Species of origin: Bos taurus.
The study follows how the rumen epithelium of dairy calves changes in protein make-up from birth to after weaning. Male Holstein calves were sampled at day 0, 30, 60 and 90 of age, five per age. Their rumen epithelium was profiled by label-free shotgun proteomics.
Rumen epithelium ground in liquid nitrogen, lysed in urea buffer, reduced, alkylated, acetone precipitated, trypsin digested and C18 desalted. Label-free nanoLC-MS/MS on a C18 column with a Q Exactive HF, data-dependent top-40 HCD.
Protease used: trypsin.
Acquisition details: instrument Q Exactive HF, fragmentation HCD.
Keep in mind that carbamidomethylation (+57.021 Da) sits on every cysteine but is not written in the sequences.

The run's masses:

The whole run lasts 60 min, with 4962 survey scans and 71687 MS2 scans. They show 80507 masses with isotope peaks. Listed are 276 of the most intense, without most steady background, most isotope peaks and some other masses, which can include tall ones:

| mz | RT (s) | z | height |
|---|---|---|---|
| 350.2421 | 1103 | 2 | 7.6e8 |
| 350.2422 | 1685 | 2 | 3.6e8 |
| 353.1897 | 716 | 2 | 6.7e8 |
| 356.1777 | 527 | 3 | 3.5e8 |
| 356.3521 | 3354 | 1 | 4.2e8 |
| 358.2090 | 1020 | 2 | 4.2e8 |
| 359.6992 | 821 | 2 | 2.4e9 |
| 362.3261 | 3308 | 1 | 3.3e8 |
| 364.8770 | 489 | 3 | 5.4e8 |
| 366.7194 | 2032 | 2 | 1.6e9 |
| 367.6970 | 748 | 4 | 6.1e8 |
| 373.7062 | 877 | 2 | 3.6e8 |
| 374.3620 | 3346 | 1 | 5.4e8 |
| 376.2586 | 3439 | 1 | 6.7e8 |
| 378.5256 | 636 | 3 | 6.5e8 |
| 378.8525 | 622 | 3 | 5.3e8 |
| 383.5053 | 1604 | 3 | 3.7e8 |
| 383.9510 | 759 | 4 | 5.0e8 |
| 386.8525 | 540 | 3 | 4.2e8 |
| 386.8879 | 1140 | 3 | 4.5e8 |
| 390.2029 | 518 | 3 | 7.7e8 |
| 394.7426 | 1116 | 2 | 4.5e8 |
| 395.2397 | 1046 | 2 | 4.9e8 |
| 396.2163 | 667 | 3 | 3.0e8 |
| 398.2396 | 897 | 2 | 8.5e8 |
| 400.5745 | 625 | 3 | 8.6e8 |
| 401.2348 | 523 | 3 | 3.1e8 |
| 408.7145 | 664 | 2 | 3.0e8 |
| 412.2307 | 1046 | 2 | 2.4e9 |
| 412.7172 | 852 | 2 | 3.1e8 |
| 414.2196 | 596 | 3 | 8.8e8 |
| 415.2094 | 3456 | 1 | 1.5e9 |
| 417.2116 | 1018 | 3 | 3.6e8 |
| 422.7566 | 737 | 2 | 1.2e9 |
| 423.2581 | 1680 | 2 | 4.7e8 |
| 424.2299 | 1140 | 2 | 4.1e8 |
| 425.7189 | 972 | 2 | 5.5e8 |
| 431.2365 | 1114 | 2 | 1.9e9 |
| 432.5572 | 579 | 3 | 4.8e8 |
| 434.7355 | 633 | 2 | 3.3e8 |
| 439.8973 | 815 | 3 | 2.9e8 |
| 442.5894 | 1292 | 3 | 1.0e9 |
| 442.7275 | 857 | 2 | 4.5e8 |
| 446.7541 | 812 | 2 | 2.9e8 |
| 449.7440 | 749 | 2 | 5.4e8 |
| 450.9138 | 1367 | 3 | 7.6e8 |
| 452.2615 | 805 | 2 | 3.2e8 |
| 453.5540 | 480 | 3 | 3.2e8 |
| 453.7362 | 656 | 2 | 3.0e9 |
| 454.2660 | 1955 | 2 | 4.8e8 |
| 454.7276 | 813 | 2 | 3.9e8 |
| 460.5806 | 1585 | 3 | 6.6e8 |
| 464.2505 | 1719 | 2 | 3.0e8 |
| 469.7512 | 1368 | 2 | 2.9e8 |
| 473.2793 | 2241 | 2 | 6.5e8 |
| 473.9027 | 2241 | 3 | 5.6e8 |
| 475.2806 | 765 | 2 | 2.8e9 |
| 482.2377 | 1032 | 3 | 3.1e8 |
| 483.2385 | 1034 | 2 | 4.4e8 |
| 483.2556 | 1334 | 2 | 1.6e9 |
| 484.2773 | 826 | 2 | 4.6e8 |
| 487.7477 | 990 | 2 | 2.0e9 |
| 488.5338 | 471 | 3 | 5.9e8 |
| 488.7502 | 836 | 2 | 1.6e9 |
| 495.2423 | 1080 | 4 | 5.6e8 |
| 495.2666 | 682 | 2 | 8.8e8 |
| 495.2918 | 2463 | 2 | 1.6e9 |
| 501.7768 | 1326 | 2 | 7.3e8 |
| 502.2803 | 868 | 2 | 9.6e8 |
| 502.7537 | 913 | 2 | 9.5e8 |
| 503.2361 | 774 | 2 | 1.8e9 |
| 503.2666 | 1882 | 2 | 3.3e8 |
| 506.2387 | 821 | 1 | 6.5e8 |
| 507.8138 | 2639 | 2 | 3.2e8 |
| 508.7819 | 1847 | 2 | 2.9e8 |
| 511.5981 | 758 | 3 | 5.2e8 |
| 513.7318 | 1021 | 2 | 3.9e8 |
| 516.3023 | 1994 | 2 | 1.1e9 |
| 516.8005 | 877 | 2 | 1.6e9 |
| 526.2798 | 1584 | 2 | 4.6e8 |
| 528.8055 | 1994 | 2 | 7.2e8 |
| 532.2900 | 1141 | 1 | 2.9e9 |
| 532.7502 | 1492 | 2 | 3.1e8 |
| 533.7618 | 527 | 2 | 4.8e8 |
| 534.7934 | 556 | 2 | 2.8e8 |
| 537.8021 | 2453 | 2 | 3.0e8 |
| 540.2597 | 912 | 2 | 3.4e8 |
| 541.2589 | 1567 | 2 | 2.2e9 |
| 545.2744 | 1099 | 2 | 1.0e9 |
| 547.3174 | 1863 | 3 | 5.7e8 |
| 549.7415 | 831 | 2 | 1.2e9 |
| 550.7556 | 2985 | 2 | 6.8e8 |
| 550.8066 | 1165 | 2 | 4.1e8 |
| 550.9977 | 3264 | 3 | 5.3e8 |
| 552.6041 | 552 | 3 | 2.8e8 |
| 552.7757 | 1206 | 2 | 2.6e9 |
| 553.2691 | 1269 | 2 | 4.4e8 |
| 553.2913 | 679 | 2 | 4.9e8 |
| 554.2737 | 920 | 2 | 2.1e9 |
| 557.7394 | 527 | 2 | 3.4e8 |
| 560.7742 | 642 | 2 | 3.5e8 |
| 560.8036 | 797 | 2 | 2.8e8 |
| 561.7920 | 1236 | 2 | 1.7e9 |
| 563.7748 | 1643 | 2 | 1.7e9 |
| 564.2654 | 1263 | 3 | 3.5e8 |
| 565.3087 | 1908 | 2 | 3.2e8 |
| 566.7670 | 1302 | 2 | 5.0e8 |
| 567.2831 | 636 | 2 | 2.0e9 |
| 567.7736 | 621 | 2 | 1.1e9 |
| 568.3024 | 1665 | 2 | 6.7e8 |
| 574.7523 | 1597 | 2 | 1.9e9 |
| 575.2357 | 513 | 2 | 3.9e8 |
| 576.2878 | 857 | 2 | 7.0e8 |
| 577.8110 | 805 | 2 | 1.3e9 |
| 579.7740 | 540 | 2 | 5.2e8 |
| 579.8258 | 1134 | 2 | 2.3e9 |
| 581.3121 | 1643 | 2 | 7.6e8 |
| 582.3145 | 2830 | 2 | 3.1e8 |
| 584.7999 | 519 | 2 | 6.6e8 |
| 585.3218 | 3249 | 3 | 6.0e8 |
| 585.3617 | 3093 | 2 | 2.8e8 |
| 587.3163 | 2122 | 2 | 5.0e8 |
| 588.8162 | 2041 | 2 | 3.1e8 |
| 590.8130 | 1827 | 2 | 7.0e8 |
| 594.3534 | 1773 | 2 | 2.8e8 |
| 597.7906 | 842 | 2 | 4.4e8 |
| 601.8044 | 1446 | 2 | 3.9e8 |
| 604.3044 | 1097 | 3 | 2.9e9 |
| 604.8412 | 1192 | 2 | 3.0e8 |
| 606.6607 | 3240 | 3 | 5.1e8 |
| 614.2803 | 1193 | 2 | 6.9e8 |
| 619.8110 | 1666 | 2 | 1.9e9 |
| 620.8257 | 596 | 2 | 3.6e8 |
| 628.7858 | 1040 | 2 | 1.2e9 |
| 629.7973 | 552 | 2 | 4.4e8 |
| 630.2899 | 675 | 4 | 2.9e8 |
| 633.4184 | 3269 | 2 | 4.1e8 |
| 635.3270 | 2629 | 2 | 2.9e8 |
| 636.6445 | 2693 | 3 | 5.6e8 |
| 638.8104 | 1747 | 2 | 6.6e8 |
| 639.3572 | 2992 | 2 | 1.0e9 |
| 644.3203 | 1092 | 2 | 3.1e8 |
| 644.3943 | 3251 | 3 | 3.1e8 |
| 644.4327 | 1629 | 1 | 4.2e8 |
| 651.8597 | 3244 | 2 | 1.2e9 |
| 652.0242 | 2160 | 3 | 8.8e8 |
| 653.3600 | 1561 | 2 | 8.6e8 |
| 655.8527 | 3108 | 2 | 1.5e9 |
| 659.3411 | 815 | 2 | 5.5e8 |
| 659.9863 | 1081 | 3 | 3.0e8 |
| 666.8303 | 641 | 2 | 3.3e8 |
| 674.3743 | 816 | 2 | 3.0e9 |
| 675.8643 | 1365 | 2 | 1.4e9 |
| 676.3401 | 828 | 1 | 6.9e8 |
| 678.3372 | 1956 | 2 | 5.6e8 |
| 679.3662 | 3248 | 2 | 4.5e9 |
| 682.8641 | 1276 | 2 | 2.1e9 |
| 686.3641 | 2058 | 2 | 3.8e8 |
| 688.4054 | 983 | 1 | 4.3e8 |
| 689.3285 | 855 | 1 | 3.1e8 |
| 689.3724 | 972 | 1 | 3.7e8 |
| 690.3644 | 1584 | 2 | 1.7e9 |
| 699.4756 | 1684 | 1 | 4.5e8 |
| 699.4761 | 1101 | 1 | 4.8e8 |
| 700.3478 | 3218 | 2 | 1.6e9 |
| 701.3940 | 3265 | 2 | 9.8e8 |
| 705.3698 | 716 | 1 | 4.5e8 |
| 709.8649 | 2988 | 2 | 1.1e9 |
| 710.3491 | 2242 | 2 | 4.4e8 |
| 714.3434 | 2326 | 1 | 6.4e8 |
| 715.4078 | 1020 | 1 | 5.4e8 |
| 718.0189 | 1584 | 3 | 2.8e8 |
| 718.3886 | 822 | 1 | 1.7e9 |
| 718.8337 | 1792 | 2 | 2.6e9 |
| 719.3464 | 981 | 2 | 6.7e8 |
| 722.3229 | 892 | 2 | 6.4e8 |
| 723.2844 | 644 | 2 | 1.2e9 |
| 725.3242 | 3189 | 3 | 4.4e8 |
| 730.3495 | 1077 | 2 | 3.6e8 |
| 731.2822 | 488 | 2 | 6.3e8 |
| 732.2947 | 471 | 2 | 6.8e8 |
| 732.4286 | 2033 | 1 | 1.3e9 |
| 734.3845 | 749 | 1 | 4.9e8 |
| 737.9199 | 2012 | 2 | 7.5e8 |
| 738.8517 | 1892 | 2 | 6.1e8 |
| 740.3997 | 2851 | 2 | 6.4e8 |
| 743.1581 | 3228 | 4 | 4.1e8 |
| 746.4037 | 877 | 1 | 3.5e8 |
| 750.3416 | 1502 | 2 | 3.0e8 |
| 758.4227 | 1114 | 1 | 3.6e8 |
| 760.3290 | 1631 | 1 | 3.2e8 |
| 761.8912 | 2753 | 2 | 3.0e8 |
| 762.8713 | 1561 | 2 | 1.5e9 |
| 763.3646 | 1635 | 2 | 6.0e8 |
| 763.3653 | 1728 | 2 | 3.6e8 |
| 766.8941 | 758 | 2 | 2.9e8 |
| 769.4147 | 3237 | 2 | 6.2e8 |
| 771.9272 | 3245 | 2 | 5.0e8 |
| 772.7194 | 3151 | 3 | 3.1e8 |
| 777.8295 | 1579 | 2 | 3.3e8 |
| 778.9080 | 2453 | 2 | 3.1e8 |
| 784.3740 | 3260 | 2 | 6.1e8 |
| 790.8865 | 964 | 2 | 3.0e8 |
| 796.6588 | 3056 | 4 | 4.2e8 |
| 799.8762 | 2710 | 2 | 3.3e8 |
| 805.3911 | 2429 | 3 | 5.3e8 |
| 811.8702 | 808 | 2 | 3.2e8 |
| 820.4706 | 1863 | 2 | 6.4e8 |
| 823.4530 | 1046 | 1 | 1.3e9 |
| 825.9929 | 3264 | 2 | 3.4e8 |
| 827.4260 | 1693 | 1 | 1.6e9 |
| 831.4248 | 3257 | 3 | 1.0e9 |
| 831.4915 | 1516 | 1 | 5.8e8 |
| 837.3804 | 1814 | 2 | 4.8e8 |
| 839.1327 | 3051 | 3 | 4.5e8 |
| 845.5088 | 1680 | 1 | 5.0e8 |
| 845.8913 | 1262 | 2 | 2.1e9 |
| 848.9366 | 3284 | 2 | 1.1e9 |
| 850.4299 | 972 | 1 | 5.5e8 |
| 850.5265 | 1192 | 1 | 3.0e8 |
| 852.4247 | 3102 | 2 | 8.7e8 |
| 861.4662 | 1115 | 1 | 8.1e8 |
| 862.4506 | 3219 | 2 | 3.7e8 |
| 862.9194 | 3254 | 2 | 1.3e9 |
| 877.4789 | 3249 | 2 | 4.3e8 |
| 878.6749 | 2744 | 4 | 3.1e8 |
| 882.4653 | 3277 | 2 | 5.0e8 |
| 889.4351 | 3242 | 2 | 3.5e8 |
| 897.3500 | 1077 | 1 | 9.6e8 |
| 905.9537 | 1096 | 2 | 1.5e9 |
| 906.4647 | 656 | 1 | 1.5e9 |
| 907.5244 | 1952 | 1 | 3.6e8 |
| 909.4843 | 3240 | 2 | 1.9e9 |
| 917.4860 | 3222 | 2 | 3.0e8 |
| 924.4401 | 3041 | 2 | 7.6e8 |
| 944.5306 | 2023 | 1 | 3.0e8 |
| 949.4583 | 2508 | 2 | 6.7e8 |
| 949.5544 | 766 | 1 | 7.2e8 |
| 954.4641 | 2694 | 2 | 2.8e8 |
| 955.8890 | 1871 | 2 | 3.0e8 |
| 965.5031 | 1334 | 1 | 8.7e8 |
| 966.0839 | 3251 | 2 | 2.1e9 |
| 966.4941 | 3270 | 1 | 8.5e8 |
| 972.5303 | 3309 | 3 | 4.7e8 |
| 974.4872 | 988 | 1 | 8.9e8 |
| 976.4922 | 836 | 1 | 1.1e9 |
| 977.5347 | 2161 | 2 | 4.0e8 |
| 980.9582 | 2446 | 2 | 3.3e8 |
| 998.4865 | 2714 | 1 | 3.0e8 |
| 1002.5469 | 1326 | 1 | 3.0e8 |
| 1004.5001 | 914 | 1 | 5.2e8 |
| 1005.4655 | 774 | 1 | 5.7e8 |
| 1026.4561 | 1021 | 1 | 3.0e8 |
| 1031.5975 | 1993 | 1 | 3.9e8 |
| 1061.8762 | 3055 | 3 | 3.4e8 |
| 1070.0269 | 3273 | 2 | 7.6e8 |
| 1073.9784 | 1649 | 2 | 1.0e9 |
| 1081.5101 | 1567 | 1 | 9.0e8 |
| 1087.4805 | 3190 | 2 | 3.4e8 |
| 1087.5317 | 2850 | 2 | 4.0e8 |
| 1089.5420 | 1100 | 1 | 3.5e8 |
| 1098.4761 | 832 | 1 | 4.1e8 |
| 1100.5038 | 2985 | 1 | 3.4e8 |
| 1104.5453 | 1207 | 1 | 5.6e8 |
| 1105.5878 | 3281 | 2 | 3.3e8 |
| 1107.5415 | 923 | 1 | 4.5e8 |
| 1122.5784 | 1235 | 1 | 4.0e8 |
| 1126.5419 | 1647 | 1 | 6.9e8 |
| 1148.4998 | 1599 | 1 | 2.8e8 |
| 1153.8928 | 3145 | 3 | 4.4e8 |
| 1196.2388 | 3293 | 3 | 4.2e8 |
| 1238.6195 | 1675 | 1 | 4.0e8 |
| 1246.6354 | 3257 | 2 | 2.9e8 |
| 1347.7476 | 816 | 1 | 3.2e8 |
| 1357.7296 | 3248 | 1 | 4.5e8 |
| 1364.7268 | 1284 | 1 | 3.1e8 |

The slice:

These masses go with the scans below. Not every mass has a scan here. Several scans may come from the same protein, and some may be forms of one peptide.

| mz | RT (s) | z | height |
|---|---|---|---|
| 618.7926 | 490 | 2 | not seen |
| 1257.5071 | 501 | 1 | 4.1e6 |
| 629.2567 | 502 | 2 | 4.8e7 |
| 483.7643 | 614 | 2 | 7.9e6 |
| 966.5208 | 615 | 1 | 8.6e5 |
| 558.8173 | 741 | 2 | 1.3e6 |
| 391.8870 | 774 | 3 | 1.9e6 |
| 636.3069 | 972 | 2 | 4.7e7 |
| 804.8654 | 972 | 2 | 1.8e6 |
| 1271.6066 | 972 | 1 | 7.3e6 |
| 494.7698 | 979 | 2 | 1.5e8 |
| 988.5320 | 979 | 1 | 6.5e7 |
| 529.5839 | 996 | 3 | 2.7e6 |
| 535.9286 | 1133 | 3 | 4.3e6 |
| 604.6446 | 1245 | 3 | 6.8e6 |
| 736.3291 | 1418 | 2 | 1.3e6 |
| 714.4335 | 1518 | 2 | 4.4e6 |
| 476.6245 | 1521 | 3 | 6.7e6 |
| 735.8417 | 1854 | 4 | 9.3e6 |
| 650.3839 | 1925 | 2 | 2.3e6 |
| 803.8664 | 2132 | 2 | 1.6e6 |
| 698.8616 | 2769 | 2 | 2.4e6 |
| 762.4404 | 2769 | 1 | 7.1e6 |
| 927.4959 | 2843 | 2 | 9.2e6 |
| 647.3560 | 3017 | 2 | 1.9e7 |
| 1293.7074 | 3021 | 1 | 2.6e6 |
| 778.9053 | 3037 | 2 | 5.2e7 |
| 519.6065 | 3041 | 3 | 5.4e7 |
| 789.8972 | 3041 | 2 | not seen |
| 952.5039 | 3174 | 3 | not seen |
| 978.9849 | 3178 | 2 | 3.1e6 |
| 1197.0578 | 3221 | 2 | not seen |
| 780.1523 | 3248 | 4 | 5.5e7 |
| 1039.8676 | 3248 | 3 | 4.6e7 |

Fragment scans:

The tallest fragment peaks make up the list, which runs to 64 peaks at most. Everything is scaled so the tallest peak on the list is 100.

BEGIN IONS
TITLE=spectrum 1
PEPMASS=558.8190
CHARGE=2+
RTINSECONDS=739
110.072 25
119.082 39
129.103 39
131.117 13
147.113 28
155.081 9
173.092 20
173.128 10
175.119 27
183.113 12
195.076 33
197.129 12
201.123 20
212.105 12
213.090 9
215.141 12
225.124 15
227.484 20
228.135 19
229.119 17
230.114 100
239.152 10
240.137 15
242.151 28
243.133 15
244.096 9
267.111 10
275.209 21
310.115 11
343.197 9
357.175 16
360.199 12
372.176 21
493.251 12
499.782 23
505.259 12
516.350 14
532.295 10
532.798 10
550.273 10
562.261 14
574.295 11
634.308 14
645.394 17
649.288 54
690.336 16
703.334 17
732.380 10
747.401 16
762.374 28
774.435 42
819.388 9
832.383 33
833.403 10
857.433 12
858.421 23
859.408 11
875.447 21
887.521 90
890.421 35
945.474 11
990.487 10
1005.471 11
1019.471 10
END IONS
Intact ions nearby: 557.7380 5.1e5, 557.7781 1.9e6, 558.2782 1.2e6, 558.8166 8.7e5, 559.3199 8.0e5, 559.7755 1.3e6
ID: TQLEELQKK
Match probability: 99%
Could also be: nothing close
Peaks accounted for:
- y1, 147.11
- y2, 275.21
- y4, 516.35
- y5, 645.39
- y6, 774.44
- y7, 887.52
- b2, 230.11
- b3, 343.20
- y1-H2O, 129.10
- y8-NH3++, 499.78
- b2-H2O, 212.11
- b2-NH3, 213.09
- internal LEE, 372.18

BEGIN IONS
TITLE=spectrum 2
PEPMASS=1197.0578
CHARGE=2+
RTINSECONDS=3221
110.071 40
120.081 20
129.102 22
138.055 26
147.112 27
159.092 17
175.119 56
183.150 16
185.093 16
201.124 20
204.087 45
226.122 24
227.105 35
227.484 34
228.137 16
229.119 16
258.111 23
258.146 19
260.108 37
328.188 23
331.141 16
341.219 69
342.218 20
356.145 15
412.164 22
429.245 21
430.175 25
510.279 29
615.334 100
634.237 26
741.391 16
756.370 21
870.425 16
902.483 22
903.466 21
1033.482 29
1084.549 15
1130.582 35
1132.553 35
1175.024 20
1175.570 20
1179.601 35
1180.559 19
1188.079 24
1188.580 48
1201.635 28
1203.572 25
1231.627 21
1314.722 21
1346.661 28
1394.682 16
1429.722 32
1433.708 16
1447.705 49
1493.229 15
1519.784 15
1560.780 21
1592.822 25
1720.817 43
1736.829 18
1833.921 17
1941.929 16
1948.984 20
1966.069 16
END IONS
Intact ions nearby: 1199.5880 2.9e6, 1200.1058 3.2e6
ID: GMAADPEEYDLADLSSLPEIEK
Match probability: 90%
Could also be: nothing close
Peaks accounted for:
- y1, 147.11
- y5, 615.33
- y8, 902.48
- y10, 1130.58
- y11, 1201.64
- y12, 1314.72
- y13, 1429.72
- y14, 1592.82
- b3, 260.11
- b4, 331.14
- y1-H2O, 129.10
- y2-H2O, 258.15
- internal PEE, 356.15
- internal PEEYD, 634.24

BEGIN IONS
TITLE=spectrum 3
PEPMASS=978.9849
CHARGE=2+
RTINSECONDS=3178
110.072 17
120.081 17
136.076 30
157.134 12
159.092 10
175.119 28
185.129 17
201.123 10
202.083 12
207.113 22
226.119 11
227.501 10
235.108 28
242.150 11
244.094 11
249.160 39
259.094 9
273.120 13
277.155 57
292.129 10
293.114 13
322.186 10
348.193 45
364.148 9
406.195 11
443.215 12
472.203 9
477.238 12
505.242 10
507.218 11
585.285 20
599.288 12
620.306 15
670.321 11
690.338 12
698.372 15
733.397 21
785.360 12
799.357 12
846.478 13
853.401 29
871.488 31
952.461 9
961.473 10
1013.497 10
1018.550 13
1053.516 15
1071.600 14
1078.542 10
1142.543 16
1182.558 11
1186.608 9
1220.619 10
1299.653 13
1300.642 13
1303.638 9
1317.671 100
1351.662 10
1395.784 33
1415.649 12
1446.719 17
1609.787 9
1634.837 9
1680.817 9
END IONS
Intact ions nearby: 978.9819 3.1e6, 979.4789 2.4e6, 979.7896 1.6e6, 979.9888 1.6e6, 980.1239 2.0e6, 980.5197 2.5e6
ID: LYAYEPSDTALLLDNMK
Match probability: 99%
Could also be: nothing close
Peaks accounted for:
- y4, 507.22
- y5, 620.31
- y6, 733.40
- y7, 846.48
- y9, 1018.55
- y11, 1220.62
- y12, 1317.67
- y13, 1446.72
- y14, 1609.79
- y15, 1680.82
- b2, 277.16
- b3, 348.19
- y12-H2O, 1299.65
- y12-NH3, 1300.64
- a2, 249.16
- internal AYE, 364.15
- internal PSDTA, 472.20
- internal PSDTAL, 585.29
- imm. Y, 136.08

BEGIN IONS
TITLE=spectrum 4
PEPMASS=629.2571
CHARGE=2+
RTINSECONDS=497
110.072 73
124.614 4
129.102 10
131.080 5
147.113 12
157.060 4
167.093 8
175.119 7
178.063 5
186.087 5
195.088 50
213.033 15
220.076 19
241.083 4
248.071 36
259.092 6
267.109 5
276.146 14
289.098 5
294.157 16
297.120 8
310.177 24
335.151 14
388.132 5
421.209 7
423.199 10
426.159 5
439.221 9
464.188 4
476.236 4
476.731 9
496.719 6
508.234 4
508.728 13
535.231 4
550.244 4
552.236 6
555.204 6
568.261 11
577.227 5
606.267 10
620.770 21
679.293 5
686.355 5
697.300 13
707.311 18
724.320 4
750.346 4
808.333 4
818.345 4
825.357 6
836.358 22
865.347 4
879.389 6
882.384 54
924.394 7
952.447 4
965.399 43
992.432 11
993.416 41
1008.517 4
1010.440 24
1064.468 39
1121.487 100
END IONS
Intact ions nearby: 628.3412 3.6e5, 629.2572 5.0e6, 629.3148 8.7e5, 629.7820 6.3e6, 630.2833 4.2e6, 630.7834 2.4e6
ID: SCQGQEEEYK
Match probability: 99%
Could also be: nothing close
Peaks accounted for:
- y1, 147.11
- y2, 310.18
- y3, 439.22
- y4, 568.26
- y5, 697.30
- y6, 825.36
- y7, 882.38
- y8, 1010.44
- b2, 248.07
- y1-H2O, 129.10
- y3-H2O, 421.21
- y4-H2O, 550.24
- y5-H2O, 679.29
- y6-NH3, 808.33
- y7-NH3, 865.35
- y8-H2O, 992.43
- y8-NH3, 993.42
- y8-H2O++, 496.72
- y9-NH3++, 577.23
- a2, 220.08
Likely interfering peptide: HGVEETAAECR, 2+, precursor 629.78. Ions: y1 175.12, b2 195.09, b3 294.16, y2 335.15, b4 423.20, y4 535.23, y5 606.27, y6 707.31, y7 836.36, y8 965.40, y9 1064.47, y10 1121.49

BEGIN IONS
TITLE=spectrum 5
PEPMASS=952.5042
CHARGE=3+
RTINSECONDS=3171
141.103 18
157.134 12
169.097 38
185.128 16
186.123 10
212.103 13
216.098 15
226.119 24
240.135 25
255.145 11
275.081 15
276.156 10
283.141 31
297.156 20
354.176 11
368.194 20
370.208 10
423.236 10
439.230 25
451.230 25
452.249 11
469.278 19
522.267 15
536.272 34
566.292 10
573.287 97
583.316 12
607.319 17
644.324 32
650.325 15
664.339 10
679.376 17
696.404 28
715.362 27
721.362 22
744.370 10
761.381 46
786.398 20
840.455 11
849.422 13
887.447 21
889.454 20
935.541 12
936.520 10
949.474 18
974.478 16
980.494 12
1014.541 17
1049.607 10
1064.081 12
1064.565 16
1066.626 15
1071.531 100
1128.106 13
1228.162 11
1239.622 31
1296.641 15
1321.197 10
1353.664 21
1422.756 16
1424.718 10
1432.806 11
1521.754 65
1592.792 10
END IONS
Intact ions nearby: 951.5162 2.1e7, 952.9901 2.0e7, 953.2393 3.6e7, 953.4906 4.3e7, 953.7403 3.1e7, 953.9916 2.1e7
ID: SQNASLQVAIADAEQRGELALKDAQTK
Match probability: 60%
Could also be: none of these (40%)
Peaks accounted for:
- y19++, 1014.54
- y20++, 1064.08
- y21++, 1128.11
- y23++, 1228.16
- b2, 216.10

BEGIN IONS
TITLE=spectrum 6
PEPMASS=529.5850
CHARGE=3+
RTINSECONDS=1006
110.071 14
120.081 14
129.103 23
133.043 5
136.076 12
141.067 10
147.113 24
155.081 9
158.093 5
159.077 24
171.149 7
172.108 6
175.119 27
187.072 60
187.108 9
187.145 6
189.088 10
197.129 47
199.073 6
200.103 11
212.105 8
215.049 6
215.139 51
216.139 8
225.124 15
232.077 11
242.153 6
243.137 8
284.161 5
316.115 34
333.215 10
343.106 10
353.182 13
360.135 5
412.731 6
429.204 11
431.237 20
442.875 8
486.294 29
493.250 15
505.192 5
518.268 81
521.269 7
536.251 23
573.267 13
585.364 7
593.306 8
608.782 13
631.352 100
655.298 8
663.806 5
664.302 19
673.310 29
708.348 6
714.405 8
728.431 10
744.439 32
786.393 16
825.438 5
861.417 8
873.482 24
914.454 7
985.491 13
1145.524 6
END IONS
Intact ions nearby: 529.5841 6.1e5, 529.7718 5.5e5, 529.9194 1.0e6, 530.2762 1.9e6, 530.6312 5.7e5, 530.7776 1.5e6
ID: ELQACAQLHGNSMK
Match probability: 99%
Could also be: nothing close
Peaks accounted for:
- y1, 147.11
- y5, 536.25
- y7, 786.39
- y9, 985.49
- y9++, 493.25
- y10, 1145.52
- y10++, 573.27
- y11++, 608.78
- b2, 243.14
- b6, 673.31
- b8, 914.45
- b12++, 655.30
- y1-H2O, 129.10
- y12-H2O++, 663.81
- y12-NH3++, 664.30
- b2-H2O, 225.12
- b3-H2O, 353.18
- a2, 215.14
- internal QAC, 360.14
- imm. H, 110.07
- imm. C(cam), 133.04

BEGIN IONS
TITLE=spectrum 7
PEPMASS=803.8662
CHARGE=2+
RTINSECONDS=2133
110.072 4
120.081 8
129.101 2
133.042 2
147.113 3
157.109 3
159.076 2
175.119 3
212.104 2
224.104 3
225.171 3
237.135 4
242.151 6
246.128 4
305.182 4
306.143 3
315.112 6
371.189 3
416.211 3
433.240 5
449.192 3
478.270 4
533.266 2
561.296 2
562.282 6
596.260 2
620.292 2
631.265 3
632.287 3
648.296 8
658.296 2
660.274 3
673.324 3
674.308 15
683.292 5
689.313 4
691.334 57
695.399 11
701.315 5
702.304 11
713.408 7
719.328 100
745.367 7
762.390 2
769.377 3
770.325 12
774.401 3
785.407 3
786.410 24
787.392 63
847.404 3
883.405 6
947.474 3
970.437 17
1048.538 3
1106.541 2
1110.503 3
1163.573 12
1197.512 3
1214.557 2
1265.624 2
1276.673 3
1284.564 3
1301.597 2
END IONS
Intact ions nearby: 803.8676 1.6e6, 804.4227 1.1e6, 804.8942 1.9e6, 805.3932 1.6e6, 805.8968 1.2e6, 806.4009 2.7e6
ID: TGFSSR(+0.98)SLSSFGGCR
Match probability: 40%
Could also be: none of these (60%)
Peaks accounted for:
- y1, 175.12
- y4, 449.19
- y5, 596.26
- y6, 683.29
- y7, 770.33
- y8, 883.41
- y9, 970.44
- y11, 1214.56
- y12, 1301.60
- b2, 159.08
- b3, 306.14
- y1-H2O, 157.11
- y10-NH3, 1110.50
- y11-NH3, 1197.51
- y12-NH3, 1284.56
- imm. F, 120.08
- imm. C(cam), 133.04

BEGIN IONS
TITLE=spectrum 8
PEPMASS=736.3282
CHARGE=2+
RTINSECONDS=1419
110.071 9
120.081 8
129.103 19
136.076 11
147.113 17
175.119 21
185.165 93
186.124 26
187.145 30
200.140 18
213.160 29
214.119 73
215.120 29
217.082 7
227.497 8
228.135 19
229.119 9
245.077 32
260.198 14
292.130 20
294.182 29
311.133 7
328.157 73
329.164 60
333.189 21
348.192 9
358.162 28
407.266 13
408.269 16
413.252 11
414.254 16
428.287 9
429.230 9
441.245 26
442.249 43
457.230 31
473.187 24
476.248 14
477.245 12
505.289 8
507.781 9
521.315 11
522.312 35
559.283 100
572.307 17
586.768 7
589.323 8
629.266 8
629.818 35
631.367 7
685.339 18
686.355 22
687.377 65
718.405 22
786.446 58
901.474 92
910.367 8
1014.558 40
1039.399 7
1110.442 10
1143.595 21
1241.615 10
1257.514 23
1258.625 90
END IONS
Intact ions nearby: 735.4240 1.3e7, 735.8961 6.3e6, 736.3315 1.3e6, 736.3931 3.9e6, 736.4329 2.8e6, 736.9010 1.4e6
ID: TIFAEHISDECK, carrying a sodium ion in place of a proton (+21.982 Da) at an undetermined site
Match probability: 40%
Could also be: none of these (60%)
Peaks accounted for:
- y1, 147.11
- y7, 910.37
- y8, 1039.40
- y9, 1110.44
- y10, 1257.51
- y10++, 629.27
- y1-H2O, 129.10
- a2, 187.15
- imm. H, 110.07
- imm. F, 120.08

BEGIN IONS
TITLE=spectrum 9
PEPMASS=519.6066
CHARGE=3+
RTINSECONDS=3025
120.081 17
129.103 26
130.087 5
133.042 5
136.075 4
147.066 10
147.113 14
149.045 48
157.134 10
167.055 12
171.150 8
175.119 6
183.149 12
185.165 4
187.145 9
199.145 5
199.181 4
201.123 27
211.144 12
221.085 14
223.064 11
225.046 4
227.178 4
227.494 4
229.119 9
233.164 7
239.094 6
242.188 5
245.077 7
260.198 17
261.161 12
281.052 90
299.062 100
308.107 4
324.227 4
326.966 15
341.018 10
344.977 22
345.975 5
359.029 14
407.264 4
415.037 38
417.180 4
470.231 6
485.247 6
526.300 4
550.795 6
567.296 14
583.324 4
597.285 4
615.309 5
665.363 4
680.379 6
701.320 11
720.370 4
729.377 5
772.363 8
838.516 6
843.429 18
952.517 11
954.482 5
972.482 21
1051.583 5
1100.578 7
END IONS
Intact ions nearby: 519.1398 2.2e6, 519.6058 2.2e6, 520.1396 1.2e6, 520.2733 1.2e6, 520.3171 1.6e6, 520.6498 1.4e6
ID: VEDLKEYICFLK
Match probability: 99%
Could also be: nothing close
Peaks accounted for:
- y1, 147.11
- y2, 260.20
- y3, 407.26
- y4, 567.30
- y5, 680.38
- y7, 972.48
- y8, 1100.58
- y8++, 550.80
- y11++, 729.38
- b2, 229.12
- y1-H2O, 129.10
- y1-NH3, 130.09
- y2-H2O, 242.19
- y7-H2O, 954.48
- y11-H2O++, 720.37
- a2, 201.12
- imm. F, 120.08
- imm. C(cam), 133.04
- imm. Y, 136.08

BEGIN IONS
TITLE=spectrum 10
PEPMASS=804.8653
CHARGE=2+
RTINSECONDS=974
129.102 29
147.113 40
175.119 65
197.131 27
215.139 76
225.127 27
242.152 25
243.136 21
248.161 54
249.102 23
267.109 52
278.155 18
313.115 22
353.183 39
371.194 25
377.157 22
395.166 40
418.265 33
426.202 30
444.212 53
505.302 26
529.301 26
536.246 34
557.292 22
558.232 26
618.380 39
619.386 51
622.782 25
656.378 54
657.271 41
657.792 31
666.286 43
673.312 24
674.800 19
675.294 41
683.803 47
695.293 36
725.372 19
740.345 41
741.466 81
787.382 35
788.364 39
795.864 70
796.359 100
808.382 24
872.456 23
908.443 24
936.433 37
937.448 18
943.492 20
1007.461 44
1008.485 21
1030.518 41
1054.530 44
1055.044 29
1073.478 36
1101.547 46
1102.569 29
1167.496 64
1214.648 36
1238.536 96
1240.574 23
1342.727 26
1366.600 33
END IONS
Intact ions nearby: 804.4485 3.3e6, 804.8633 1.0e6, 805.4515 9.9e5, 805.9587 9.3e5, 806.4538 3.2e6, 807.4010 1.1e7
ID: no reliable match

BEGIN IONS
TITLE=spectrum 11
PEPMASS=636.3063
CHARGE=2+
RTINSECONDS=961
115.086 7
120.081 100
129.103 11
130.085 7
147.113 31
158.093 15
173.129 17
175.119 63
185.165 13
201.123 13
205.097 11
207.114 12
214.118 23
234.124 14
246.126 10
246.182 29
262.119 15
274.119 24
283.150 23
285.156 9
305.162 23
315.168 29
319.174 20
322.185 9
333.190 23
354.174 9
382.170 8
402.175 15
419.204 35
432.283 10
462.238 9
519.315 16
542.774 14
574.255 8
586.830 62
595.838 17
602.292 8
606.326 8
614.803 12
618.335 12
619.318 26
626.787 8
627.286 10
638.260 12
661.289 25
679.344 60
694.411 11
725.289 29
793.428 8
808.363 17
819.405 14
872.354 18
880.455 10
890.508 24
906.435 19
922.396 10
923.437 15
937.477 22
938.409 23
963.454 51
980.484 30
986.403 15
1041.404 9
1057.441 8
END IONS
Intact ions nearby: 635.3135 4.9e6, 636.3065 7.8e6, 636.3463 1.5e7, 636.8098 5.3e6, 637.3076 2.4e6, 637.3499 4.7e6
ID: GSFGSR(+0.98)CSSVVK
Match probability: 90%
Could also be: nothing close
Peaks accounted for:
- y1, 147.11
- y2, 246.18
- y4, 432.28
- y5, 519.32
- y6, 679.34
- y8++, 462.24
- y9, 980.48
- y1-H2O, 129.10
- y1-NH3, 130.09
- y7-NH3, 819.41
- y8-NH3, 906.44
- y9-NH3, 963.45
- b3-H2O, 274.12
- imm. F, 120.08

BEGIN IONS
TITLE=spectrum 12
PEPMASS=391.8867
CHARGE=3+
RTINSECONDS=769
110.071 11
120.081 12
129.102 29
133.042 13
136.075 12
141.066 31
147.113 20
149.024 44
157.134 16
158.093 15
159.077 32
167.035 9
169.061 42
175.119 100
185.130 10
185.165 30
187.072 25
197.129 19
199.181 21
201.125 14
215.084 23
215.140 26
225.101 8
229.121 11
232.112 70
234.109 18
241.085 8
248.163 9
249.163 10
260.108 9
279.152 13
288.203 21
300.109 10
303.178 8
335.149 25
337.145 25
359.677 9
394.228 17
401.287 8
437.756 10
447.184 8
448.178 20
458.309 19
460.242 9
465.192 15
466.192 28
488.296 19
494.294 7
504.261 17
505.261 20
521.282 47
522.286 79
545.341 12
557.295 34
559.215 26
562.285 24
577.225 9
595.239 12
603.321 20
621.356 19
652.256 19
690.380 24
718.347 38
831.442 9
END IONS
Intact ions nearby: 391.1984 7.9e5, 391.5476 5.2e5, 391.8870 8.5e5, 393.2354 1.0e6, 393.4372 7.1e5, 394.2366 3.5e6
ID: GELALKDAQTK
Match probability: 99%
Could also be: nothing close
Peaks accounted for:
- y1, 147.11
- y2, 248.16
- y5, 562.29
- y6, 690.38
- y8++, 437.76
- y9++, 494.29
- b2, 187.07
- y1-H2O, 129.10
- b2-H2O, 169.06
- a2, 159.08

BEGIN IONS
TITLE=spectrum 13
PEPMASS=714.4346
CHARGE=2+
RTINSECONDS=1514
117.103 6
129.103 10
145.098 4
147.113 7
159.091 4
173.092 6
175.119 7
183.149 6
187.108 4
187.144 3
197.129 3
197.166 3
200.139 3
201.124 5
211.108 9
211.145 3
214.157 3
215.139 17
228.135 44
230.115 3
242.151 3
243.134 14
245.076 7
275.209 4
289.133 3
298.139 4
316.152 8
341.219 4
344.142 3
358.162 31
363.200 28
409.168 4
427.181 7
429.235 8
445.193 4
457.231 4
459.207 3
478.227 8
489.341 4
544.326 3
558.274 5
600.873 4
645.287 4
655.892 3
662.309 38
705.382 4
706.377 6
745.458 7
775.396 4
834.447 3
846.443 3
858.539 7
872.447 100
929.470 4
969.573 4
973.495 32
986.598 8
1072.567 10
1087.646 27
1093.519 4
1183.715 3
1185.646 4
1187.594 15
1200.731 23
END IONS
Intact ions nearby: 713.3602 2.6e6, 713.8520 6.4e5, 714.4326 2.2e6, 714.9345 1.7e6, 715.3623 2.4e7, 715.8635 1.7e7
ID: VQITQLQQTIKK
Match probability: 99%
Could also be: nothing close
Peaks accounted for:
- y1, 147.11
- y2, 275.21
- y4, 489.34
- y6, 745.46
- y7, 858.54
- y8, 986.60
- y9, 1087.65
- y9++, 544.33
- y10, 1200.73
- y10++, 600.87
- b2, 228.14
- b3, 341.22
- y1-H2O, 129.10
- y8-NH3, 969.57
- y10-NH3, 1183.72
- y11-H2O++, 655.89
- b2-NH3, 211.11
- a2, 200.14
Likely interfering peptide: IEDVTPIPSDSTR, 2+, precursor 715.36. Ions: y1 175.12, b2 243.13, b3 358.16, y3 363.20, b4 457.23, y4 478.23, b5 558.27, y6 662.31, y7 775.40, y8 872.45, y9 973.50, y10 1072.57, y11 1187.59

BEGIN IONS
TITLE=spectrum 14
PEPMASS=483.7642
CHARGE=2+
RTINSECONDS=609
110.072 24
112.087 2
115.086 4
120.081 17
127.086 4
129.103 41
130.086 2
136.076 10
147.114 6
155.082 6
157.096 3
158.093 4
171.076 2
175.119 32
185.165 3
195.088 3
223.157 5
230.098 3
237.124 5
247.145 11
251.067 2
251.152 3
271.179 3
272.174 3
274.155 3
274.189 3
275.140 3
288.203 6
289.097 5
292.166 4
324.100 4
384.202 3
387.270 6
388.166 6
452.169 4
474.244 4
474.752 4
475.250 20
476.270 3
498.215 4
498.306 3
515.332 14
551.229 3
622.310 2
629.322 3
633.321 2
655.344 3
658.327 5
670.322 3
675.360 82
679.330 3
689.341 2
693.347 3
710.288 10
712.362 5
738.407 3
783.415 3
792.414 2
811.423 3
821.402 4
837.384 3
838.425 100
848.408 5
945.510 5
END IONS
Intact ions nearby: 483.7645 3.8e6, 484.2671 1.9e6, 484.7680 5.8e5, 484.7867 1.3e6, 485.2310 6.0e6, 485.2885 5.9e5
ID: KYCQVIR
Match probability: 99%
Could also be: nothing close
Peaks accounted for:
- y1, 175.12
- y2, 288.20
- y3, 387.27
- y4, 515.33
- y5, 675.36
- y6, 838.43
- b2, 292.17
- b5, 679.33
- b6, 792.41
- y1-NH3, 158.09
- y2-NH3, 271.18
- y4-NH3, 498.31
- y5-NH3, 658.33
- y6-NH3, 821.40
- b2-H2O, 274.16
- b2-NH3, 275.14
- precursor-H2O++, 474.75
- precursor-NH3++, 475.25
- internal CQ, 289.10
- internal YC, 324.10
- internal CQV, 388.17
- internal YCQV, 551.23
- imm. R-NH3, 112.09
- imm. Y, 136.08

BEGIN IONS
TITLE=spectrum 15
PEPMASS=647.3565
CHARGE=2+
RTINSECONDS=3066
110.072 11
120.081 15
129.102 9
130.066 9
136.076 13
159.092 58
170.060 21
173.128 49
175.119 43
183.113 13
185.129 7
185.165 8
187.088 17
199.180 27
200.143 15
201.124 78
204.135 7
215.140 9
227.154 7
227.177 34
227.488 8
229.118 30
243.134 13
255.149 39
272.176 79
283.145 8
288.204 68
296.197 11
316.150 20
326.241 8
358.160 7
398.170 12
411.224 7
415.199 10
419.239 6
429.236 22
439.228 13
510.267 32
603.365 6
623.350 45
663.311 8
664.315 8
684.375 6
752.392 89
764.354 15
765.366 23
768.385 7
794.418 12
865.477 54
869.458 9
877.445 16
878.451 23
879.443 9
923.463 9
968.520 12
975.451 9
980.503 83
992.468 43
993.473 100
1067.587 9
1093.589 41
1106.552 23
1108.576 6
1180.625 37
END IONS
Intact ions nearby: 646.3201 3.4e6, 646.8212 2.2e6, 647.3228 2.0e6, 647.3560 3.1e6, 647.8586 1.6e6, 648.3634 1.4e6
ID: LSLDIEIATYR
Match probability: 99%
Could also be: nothing close
Peaks accounted for:
- y1, 175.12
- y3, 439.23
- y4, 510.27
- y5, 623.35
- y6, 752.39
- y7, 865.48
- y8, 980.50
- y9, 1093.59
- y10, 1180.63
- b2, 201.12
- b4, 429.24
- b2-H2O, 183.11
- b3-H2O, 296.20
- b4-H2O, 411.22
- a2, 173.13
- internal IA, 185.13
- internal IE-CO, 215.14
- internal LD, 229.12
- internal IE, 243.13
- internal SLD, 316.15
- internal DIE, 358.16
- imm. Y, 136.08

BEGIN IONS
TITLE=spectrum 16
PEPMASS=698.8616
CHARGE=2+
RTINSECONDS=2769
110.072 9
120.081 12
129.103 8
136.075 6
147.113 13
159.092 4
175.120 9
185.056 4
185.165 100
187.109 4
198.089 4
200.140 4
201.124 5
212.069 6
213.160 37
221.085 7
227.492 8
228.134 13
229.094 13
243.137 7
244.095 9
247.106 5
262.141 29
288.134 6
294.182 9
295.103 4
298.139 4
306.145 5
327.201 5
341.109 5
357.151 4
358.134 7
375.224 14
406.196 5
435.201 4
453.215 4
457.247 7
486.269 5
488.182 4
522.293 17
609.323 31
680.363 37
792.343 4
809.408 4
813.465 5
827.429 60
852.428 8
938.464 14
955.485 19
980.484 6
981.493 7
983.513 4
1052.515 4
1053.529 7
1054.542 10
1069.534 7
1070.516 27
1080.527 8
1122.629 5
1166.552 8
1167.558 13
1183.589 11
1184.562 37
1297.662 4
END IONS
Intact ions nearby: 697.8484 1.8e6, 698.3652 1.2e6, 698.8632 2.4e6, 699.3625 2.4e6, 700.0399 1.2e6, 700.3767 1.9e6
ID: VLNN(+0.98)QFASFIDK
Match probability: 90%
Could also be: VLN(+0.98)NQFASFIDK (10%)
Localization is not certain.
Fragments explained for the leading candidate:
- y1, 147.11
- y2, 262.14
- y3, 375.22
- y4, 522.29
- y5, 609.32
- y6, 680.36
- y7, 827.43
- y8, 955.49
- y9, 1070.52
- y10, 1184.56
- b2, 213.16
- b3, 327.20
- y1-H2O, 129.10
- y8-NH3, 938.46
- y9-H2O, 1052.52
- y10-H2O, 1166.55
- a2, 185.17
- internal LN-CO, 200.14
- internal LN, 228.13
- internal N(+0.98)Q, 244.10
- internal FAS-H2O, 288.13
- internal FAS, 306.15
- internal NN(+0.98)Q, 358.13
- internal FASF, 453.22
- imm. F, 120.08

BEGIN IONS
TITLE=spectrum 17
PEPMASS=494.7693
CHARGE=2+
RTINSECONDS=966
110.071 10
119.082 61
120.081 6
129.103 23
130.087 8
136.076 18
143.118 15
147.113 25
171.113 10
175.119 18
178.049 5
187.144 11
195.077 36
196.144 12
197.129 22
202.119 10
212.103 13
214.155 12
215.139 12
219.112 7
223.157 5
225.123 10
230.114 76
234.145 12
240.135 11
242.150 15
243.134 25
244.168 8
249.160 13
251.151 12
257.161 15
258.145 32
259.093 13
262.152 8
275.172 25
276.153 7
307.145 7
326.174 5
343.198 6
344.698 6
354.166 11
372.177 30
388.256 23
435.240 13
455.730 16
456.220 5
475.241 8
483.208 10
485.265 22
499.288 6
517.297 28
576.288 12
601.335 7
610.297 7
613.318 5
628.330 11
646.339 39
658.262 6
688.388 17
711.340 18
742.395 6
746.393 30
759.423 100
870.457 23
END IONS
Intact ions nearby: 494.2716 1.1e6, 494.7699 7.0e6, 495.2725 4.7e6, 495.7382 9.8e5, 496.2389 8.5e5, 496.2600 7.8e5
Against scan 1, this peptide measures about 128.10 Da lighter. Shared peaks include scan 1's b2, b3 and y1. Shifted by that mass: that scan's y4 to 388.26 (y3 here), y5 to 517.30 (y4 here), y6 to 646.34 (y5 here), y7 to 759.42 (y6 here).
ID: TQLEELQK
Match probability: 99%
Could also be: nothing close
Peaks accounted for:
- y1, 147.11
- y2, 275.17
- y3, 388.26
- y4, 517.30
- y5, 646.34
- y6, 759.42
- b2, 230.11
- b3, 343.20
- y1-H2O, 129.10
- y1-NH3, 130.09
- y2-H2O, 257.16
- y2-NH3, 258.15
- y4-H2O, 499.29
- y5-H2O, 628.33
- y6-NH3, 742.40
- y7-NH3, 870.46
- y7-H2O++, 435.24
- b2-H2O, 212.10
- b3-NH3, 326.17
- a2, 202.12
- internal QL-CO, 214.16
- internal LE-CO, 215.14
- internal LE-H2O, 225.12
- internal QL, 242.15
- internal LE, 243.13
- internal EE, 259.09
- internal LEE-H2O, 354.17
- internal LEE, 372.18
- internal LEEL, 485.27

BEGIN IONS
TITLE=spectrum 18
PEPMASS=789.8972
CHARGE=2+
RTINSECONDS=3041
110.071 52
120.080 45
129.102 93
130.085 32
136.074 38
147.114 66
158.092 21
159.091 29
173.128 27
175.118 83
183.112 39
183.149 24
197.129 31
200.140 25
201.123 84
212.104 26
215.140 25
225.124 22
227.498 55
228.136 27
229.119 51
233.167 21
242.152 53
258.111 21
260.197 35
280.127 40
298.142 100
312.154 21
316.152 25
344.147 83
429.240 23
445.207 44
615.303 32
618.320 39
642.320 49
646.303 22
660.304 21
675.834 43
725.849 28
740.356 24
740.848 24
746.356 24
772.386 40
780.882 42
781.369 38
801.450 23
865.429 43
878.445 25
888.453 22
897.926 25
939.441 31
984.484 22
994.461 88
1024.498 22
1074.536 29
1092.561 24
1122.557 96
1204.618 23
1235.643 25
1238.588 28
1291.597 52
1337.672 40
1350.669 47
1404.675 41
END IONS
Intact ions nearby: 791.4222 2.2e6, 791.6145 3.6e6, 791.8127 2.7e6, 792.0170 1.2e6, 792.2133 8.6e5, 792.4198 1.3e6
ID: unidentified

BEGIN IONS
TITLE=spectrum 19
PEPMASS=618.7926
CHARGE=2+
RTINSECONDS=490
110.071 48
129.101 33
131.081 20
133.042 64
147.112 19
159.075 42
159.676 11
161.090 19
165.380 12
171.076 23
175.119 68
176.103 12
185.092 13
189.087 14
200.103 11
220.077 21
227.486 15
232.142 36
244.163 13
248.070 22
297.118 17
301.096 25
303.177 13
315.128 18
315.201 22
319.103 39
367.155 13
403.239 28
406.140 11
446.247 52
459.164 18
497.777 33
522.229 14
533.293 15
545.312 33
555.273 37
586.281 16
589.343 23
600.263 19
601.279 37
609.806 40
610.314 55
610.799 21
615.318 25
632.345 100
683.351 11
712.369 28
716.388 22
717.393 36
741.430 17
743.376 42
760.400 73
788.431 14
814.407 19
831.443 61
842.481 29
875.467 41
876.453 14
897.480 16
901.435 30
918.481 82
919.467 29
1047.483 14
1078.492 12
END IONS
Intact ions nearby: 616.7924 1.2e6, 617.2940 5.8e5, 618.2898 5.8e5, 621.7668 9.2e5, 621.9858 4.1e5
ID: SACSAQSVGR(+0.98)GR
Match probability: 90%
Could also be: nothing close
Peaks accounted for:
- y1, 175.12
- y2, 232.14
- y4, 446.25
- y5, 545.31
- y6, 632.35
- y7, 760.40
- y8, 831.44
- y9, 918.48
- y10, 1078.49
- b2, 159.08
- b3, 319.10
- b4, 406.14
- y6-NH3, 615.32
- y7-NH3, 743.38
- y8-NH3, 814.41
- y9-NH3, 901.44
- b3-H2O, 301.10
- b5-H2O, 459.16
- a2, 131.08
- internal AQ, 200.10
- internal CS, 248.07
- imm. C(cam), 133.04

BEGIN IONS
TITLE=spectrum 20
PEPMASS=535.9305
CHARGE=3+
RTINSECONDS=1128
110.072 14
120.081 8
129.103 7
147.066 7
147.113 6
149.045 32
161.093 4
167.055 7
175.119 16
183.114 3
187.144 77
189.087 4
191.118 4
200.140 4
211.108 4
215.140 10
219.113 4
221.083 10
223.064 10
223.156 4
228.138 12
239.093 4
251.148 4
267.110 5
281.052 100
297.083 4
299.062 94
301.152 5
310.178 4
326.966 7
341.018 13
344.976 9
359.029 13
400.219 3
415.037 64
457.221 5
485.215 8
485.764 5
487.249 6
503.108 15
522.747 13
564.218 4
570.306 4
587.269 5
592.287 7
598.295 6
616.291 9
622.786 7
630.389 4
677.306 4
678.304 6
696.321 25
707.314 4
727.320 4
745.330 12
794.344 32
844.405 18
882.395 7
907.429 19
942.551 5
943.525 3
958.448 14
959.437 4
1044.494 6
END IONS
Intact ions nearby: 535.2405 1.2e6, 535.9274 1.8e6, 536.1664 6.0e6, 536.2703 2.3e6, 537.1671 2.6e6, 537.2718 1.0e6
ID: TIFAEHISDECKR
Match probability: 99%
Could also be: nothing close
Peaks accounted for:
- y1, 175.12
- y4, 592.29
- y5, 707.31
- y6, 794.34
- y7, 907.43
- y8, 1044.49
- y8++, 522.75
- y9++, 587.27
- y10++, 622.79
- y11++, 696.32
- b2, 215.14
- a2, 187.14
- internal FAEH, 485.22
- imm. H, 110.07
- imm. F, 120.08

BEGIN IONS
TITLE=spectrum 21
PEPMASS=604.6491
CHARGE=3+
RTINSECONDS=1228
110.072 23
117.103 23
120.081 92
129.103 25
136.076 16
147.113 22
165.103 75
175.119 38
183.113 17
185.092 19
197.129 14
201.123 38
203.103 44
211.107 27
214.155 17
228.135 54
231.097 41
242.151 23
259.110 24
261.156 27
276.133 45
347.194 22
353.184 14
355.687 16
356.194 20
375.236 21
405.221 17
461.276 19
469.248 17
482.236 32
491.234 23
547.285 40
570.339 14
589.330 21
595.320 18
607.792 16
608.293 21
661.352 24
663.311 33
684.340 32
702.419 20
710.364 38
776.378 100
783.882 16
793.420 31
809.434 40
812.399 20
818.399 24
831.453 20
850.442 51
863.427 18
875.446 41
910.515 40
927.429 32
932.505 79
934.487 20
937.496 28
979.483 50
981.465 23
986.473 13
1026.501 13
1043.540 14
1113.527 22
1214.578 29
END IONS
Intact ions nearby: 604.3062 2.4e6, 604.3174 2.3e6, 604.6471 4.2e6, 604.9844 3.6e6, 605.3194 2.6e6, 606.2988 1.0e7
ID: KAHLMEVQVN(+0.98)GGTVAEK
Match probability: 90%
Could also be: nothing close
Peaks accounted for:
- y1, 147.11
- y3, 347.19
- y7, 661.35
- y8, 776.38
- y9, 875.45
- b6, 710.36
- b6++, 355.69
- b7, 809.43
- b7++, 405.22
- b8, 937.50
- b8++, 469.25
- y1-H2O, 129.10
- y10-NH3, 986.47
- y12-NH3, 1214.58
- y12-NH3++, 607.79
- b2-NH3, 183.11
- imm. H, 110.07
- y12-NH3++ isotope, 608.29

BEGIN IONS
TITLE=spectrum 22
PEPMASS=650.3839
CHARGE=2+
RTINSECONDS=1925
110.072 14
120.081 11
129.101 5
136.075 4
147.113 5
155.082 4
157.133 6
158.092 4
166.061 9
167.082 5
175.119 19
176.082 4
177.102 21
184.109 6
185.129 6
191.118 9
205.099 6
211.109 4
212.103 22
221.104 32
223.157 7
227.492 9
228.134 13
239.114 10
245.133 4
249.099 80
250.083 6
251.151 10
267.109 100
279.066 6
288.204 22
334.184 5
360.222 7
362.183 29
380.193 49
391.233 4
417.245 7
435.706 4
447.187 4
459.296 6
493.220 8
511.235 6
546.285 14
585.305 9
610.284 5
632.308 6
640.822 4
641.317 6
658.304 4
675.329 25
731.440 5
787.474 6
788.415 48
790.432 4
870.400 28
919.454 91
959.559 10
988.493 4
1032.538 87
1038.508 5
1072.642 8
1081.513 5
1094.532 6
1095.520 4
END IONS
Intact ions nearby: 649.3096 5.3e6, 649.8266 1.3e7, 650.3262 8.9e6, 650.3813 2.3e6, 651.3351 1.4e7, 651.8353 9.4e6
Against scan 13, the neutral mass is about 128.10 Da lighter. The peaks in common include scan 13's b2 and y1. Shifted by that mass: that scan's y9 to 959.56 (y8 here), y10 to 1072.64 (y9 here).
ID: VQITQLQQTIK
Match probability: 90%
Could also be: nothing close
Peaks accounted for:
- y1, 147.11
- y8, 959.56
- y9, 1072.64
- b2, 228.13
- y1-H2O, 129.10
- b2-NH3, 211.11
Likely interfering peptide: EHLMLEEELR, 2+, precursor 649.83. Ions: y1 175.12, b2 267.11, y2 288.20, b3 380.19, y3 417.25, b4 511.24, y4 546.29, y5 675.33, y6 788.42, y7 919.45, y8 1032.54

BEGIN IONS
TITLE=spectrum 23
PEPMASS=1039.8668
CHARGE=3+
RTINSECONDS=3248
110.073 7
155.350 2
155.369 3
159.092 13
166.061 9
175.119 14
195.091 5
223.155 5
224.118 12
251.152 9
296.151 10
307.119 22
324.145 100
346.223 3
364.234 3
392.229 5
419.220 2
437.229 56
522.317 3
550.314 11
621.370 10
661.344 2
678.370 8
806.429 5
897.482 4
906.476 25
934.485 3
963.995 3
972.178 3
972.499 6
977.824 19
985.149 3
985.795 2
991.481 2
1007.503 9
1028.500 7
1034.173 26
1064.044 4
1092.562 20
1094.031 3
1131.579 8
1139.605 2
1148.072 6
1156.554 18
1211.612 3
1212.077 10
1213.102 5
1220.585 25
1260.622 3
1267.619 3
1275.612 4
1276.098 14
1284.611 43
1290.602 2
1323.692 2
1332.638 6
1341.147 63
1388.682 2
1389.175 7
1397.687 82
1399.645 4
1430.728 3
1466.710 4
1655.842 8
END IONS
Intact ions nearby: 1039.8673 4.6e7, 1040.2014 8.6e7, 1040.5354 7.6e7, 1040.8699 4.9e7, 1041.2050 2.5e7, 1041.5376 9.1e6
ID: WHLLQQQGLSDRPQGLESFFEAYLVR
Match probability: 99%
Could also be: nothing close
Peaks accounted for:
- y1, 175.12
- y5, 621.37
- y7, 897.48
- y9, 1131.58
- y10, 1260.62
- y12, 1430.73
- y14, 1655.84
- y15++, 906.48
- y16++, 964.00
- y17++, 1007.50
- y18++, 1064.04
- y19++, 1092.56
- b2, 324.15
- b3, 437.23
- b4, 550.31
- b5, 678.37
- b6, 806.43
- b7, 934.49
- y20-NH3++, 1148.07
- y21-H2O++, 1211.61
- b3-H2O, 419.22
- b5-NH3, 661.34
- a2, 296.15
- a4, 522.32
- internal HL-CO, 223.16
- internal HL, 251.15
- internal HLL, 364.23
- imm. H, 110.07
- imm. W, 159.09

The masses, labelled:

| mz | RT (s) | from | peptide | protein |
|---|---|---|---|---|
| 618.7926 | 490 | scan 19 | SACSAQSVGR(+0.98)GR | KRT78 (or a close relative) |
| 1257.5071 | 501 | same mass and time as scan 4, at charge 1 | SCQGQEEEYK | KRT78 (or a close relative) |
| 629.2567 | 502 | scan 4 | SCQGQEEEYK | KRT78 (or a close relative) |
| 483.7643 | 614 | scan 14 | KYCQVIR | RPL3 |
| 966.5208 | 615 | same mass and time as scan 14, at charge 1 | KYCQVIR | RPL3 |
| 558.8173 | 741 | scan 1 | TQLEELQKK | KRT78 (or a close relative) |
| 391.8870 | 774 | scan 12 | GELALKDAQTK | KRT78 (or a close relative) |
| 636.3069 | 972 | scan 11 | GSFGSR(+0.98)CSSVVK | KRT78 (or a close relative) |
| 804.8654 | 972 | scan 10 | not assigned | - |
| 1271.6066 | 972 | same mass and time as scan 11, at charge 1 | GSFGSR(+0.98)CSSVVK | KRT78 (or a close relative) |
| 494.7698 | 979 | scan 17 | TQLEELQK | KRT78 (or a close relative) |
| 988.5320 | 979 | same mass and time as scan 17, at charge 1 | TQLEELQK | KRT78 (or a close relative) |
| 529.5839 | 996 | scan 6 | ELQACAQLHGNSMK | KRT78 (or a close relative) |
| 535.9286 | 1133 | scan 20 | TIFAEHISDECKR | RPL3 |
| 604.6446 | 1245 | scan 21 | KAHLMEVQVN(+0.98)GGTVAEK | RPL3 |
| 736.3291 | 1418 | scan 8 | TIFAEHISDECK with a sodium ion in place of a proton (+21.982 Da) (unlocalised) (only a guess) | RPL3, if the peptide is right |
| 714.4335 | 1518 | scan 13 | VQITQLQQTIKK | KRT78 (or a close relative) |
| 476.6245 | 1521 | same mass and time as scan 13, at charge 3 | VQITQLQQTIKK | KRT78 (or a close relative) |
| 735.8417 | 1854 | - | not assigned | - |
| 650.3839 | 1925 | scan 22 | VQITQLQQTIK | KRT78 (or a close relative) |
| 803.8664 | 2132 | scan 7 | TGFSSR(+0.98)SLSSFGGCR (only a guess) | KRT78 (or a close relative), if the peptide is right |
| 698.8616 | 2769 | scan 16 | VLNN(+0.98)QFASFIDK (site uncertain) | KRT78 (or a close relative) |
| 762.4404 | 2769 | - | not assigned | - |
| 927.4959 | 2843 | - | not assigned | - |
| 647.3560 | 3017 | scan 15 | LSLDIEIATYR | KRT78 (or a close relative) |
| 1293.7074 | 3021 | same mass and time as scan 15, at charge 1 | LSLDIEIATYR | KRT78 (or a close relative) |
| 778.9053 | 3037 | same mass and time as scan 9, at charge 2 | VEDLKEYICFLK | KRT78 (or a close relative) |
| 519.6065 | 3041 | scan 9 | VEDLKEYICFLK | KRT78 (or a close relative) |
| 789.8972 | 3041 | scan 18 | not assigned | - |
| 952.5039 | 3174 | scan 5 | SQNASLQVAIADAEQRGELALKDAQTK (uncertain) | KRT78 (or a close relative), if the peptide is right |
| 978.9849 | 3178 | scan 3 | LYAYEPSDTALLLDNMK | AGR2 |
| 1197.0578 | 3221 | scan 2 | GMAADPEEYDLADLSSLPEIEK | POR |
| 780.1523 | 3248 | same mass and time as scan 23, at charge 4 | WHLLQQQGLSDRPQGLESFFEAYLVR | KRT78 (or a close relative) |
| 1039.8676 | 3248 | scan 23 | WHLLQQQGLSDRPQGLESFFEAYLVR | KRT78 (or a close relative) |

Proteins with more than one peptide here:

- Scans 1, 4, 6, 9, 11, 12, 13, 15, 16, 17, 19, 22 and 23: 13 peptides of Keratin, type II cytoskeletal 78 (KRT78, A6QNX5). These scans cover residues 16-27, 111-122, 137-162, 165-173, 183-192, 230-241, 304-317, 321-332, 358-368, 398-408 and 456-467 of its 528 residues. Scans 5 and 7 may belong here too.
- Scans 14, 20 and 21: 3 peptides of Large ribosomal subunit protein uL3 (RPL3, P39872). These scans cover residues 104-116, 155-161 and 177-193 of its 403 residues. Scan 8 may belong here too.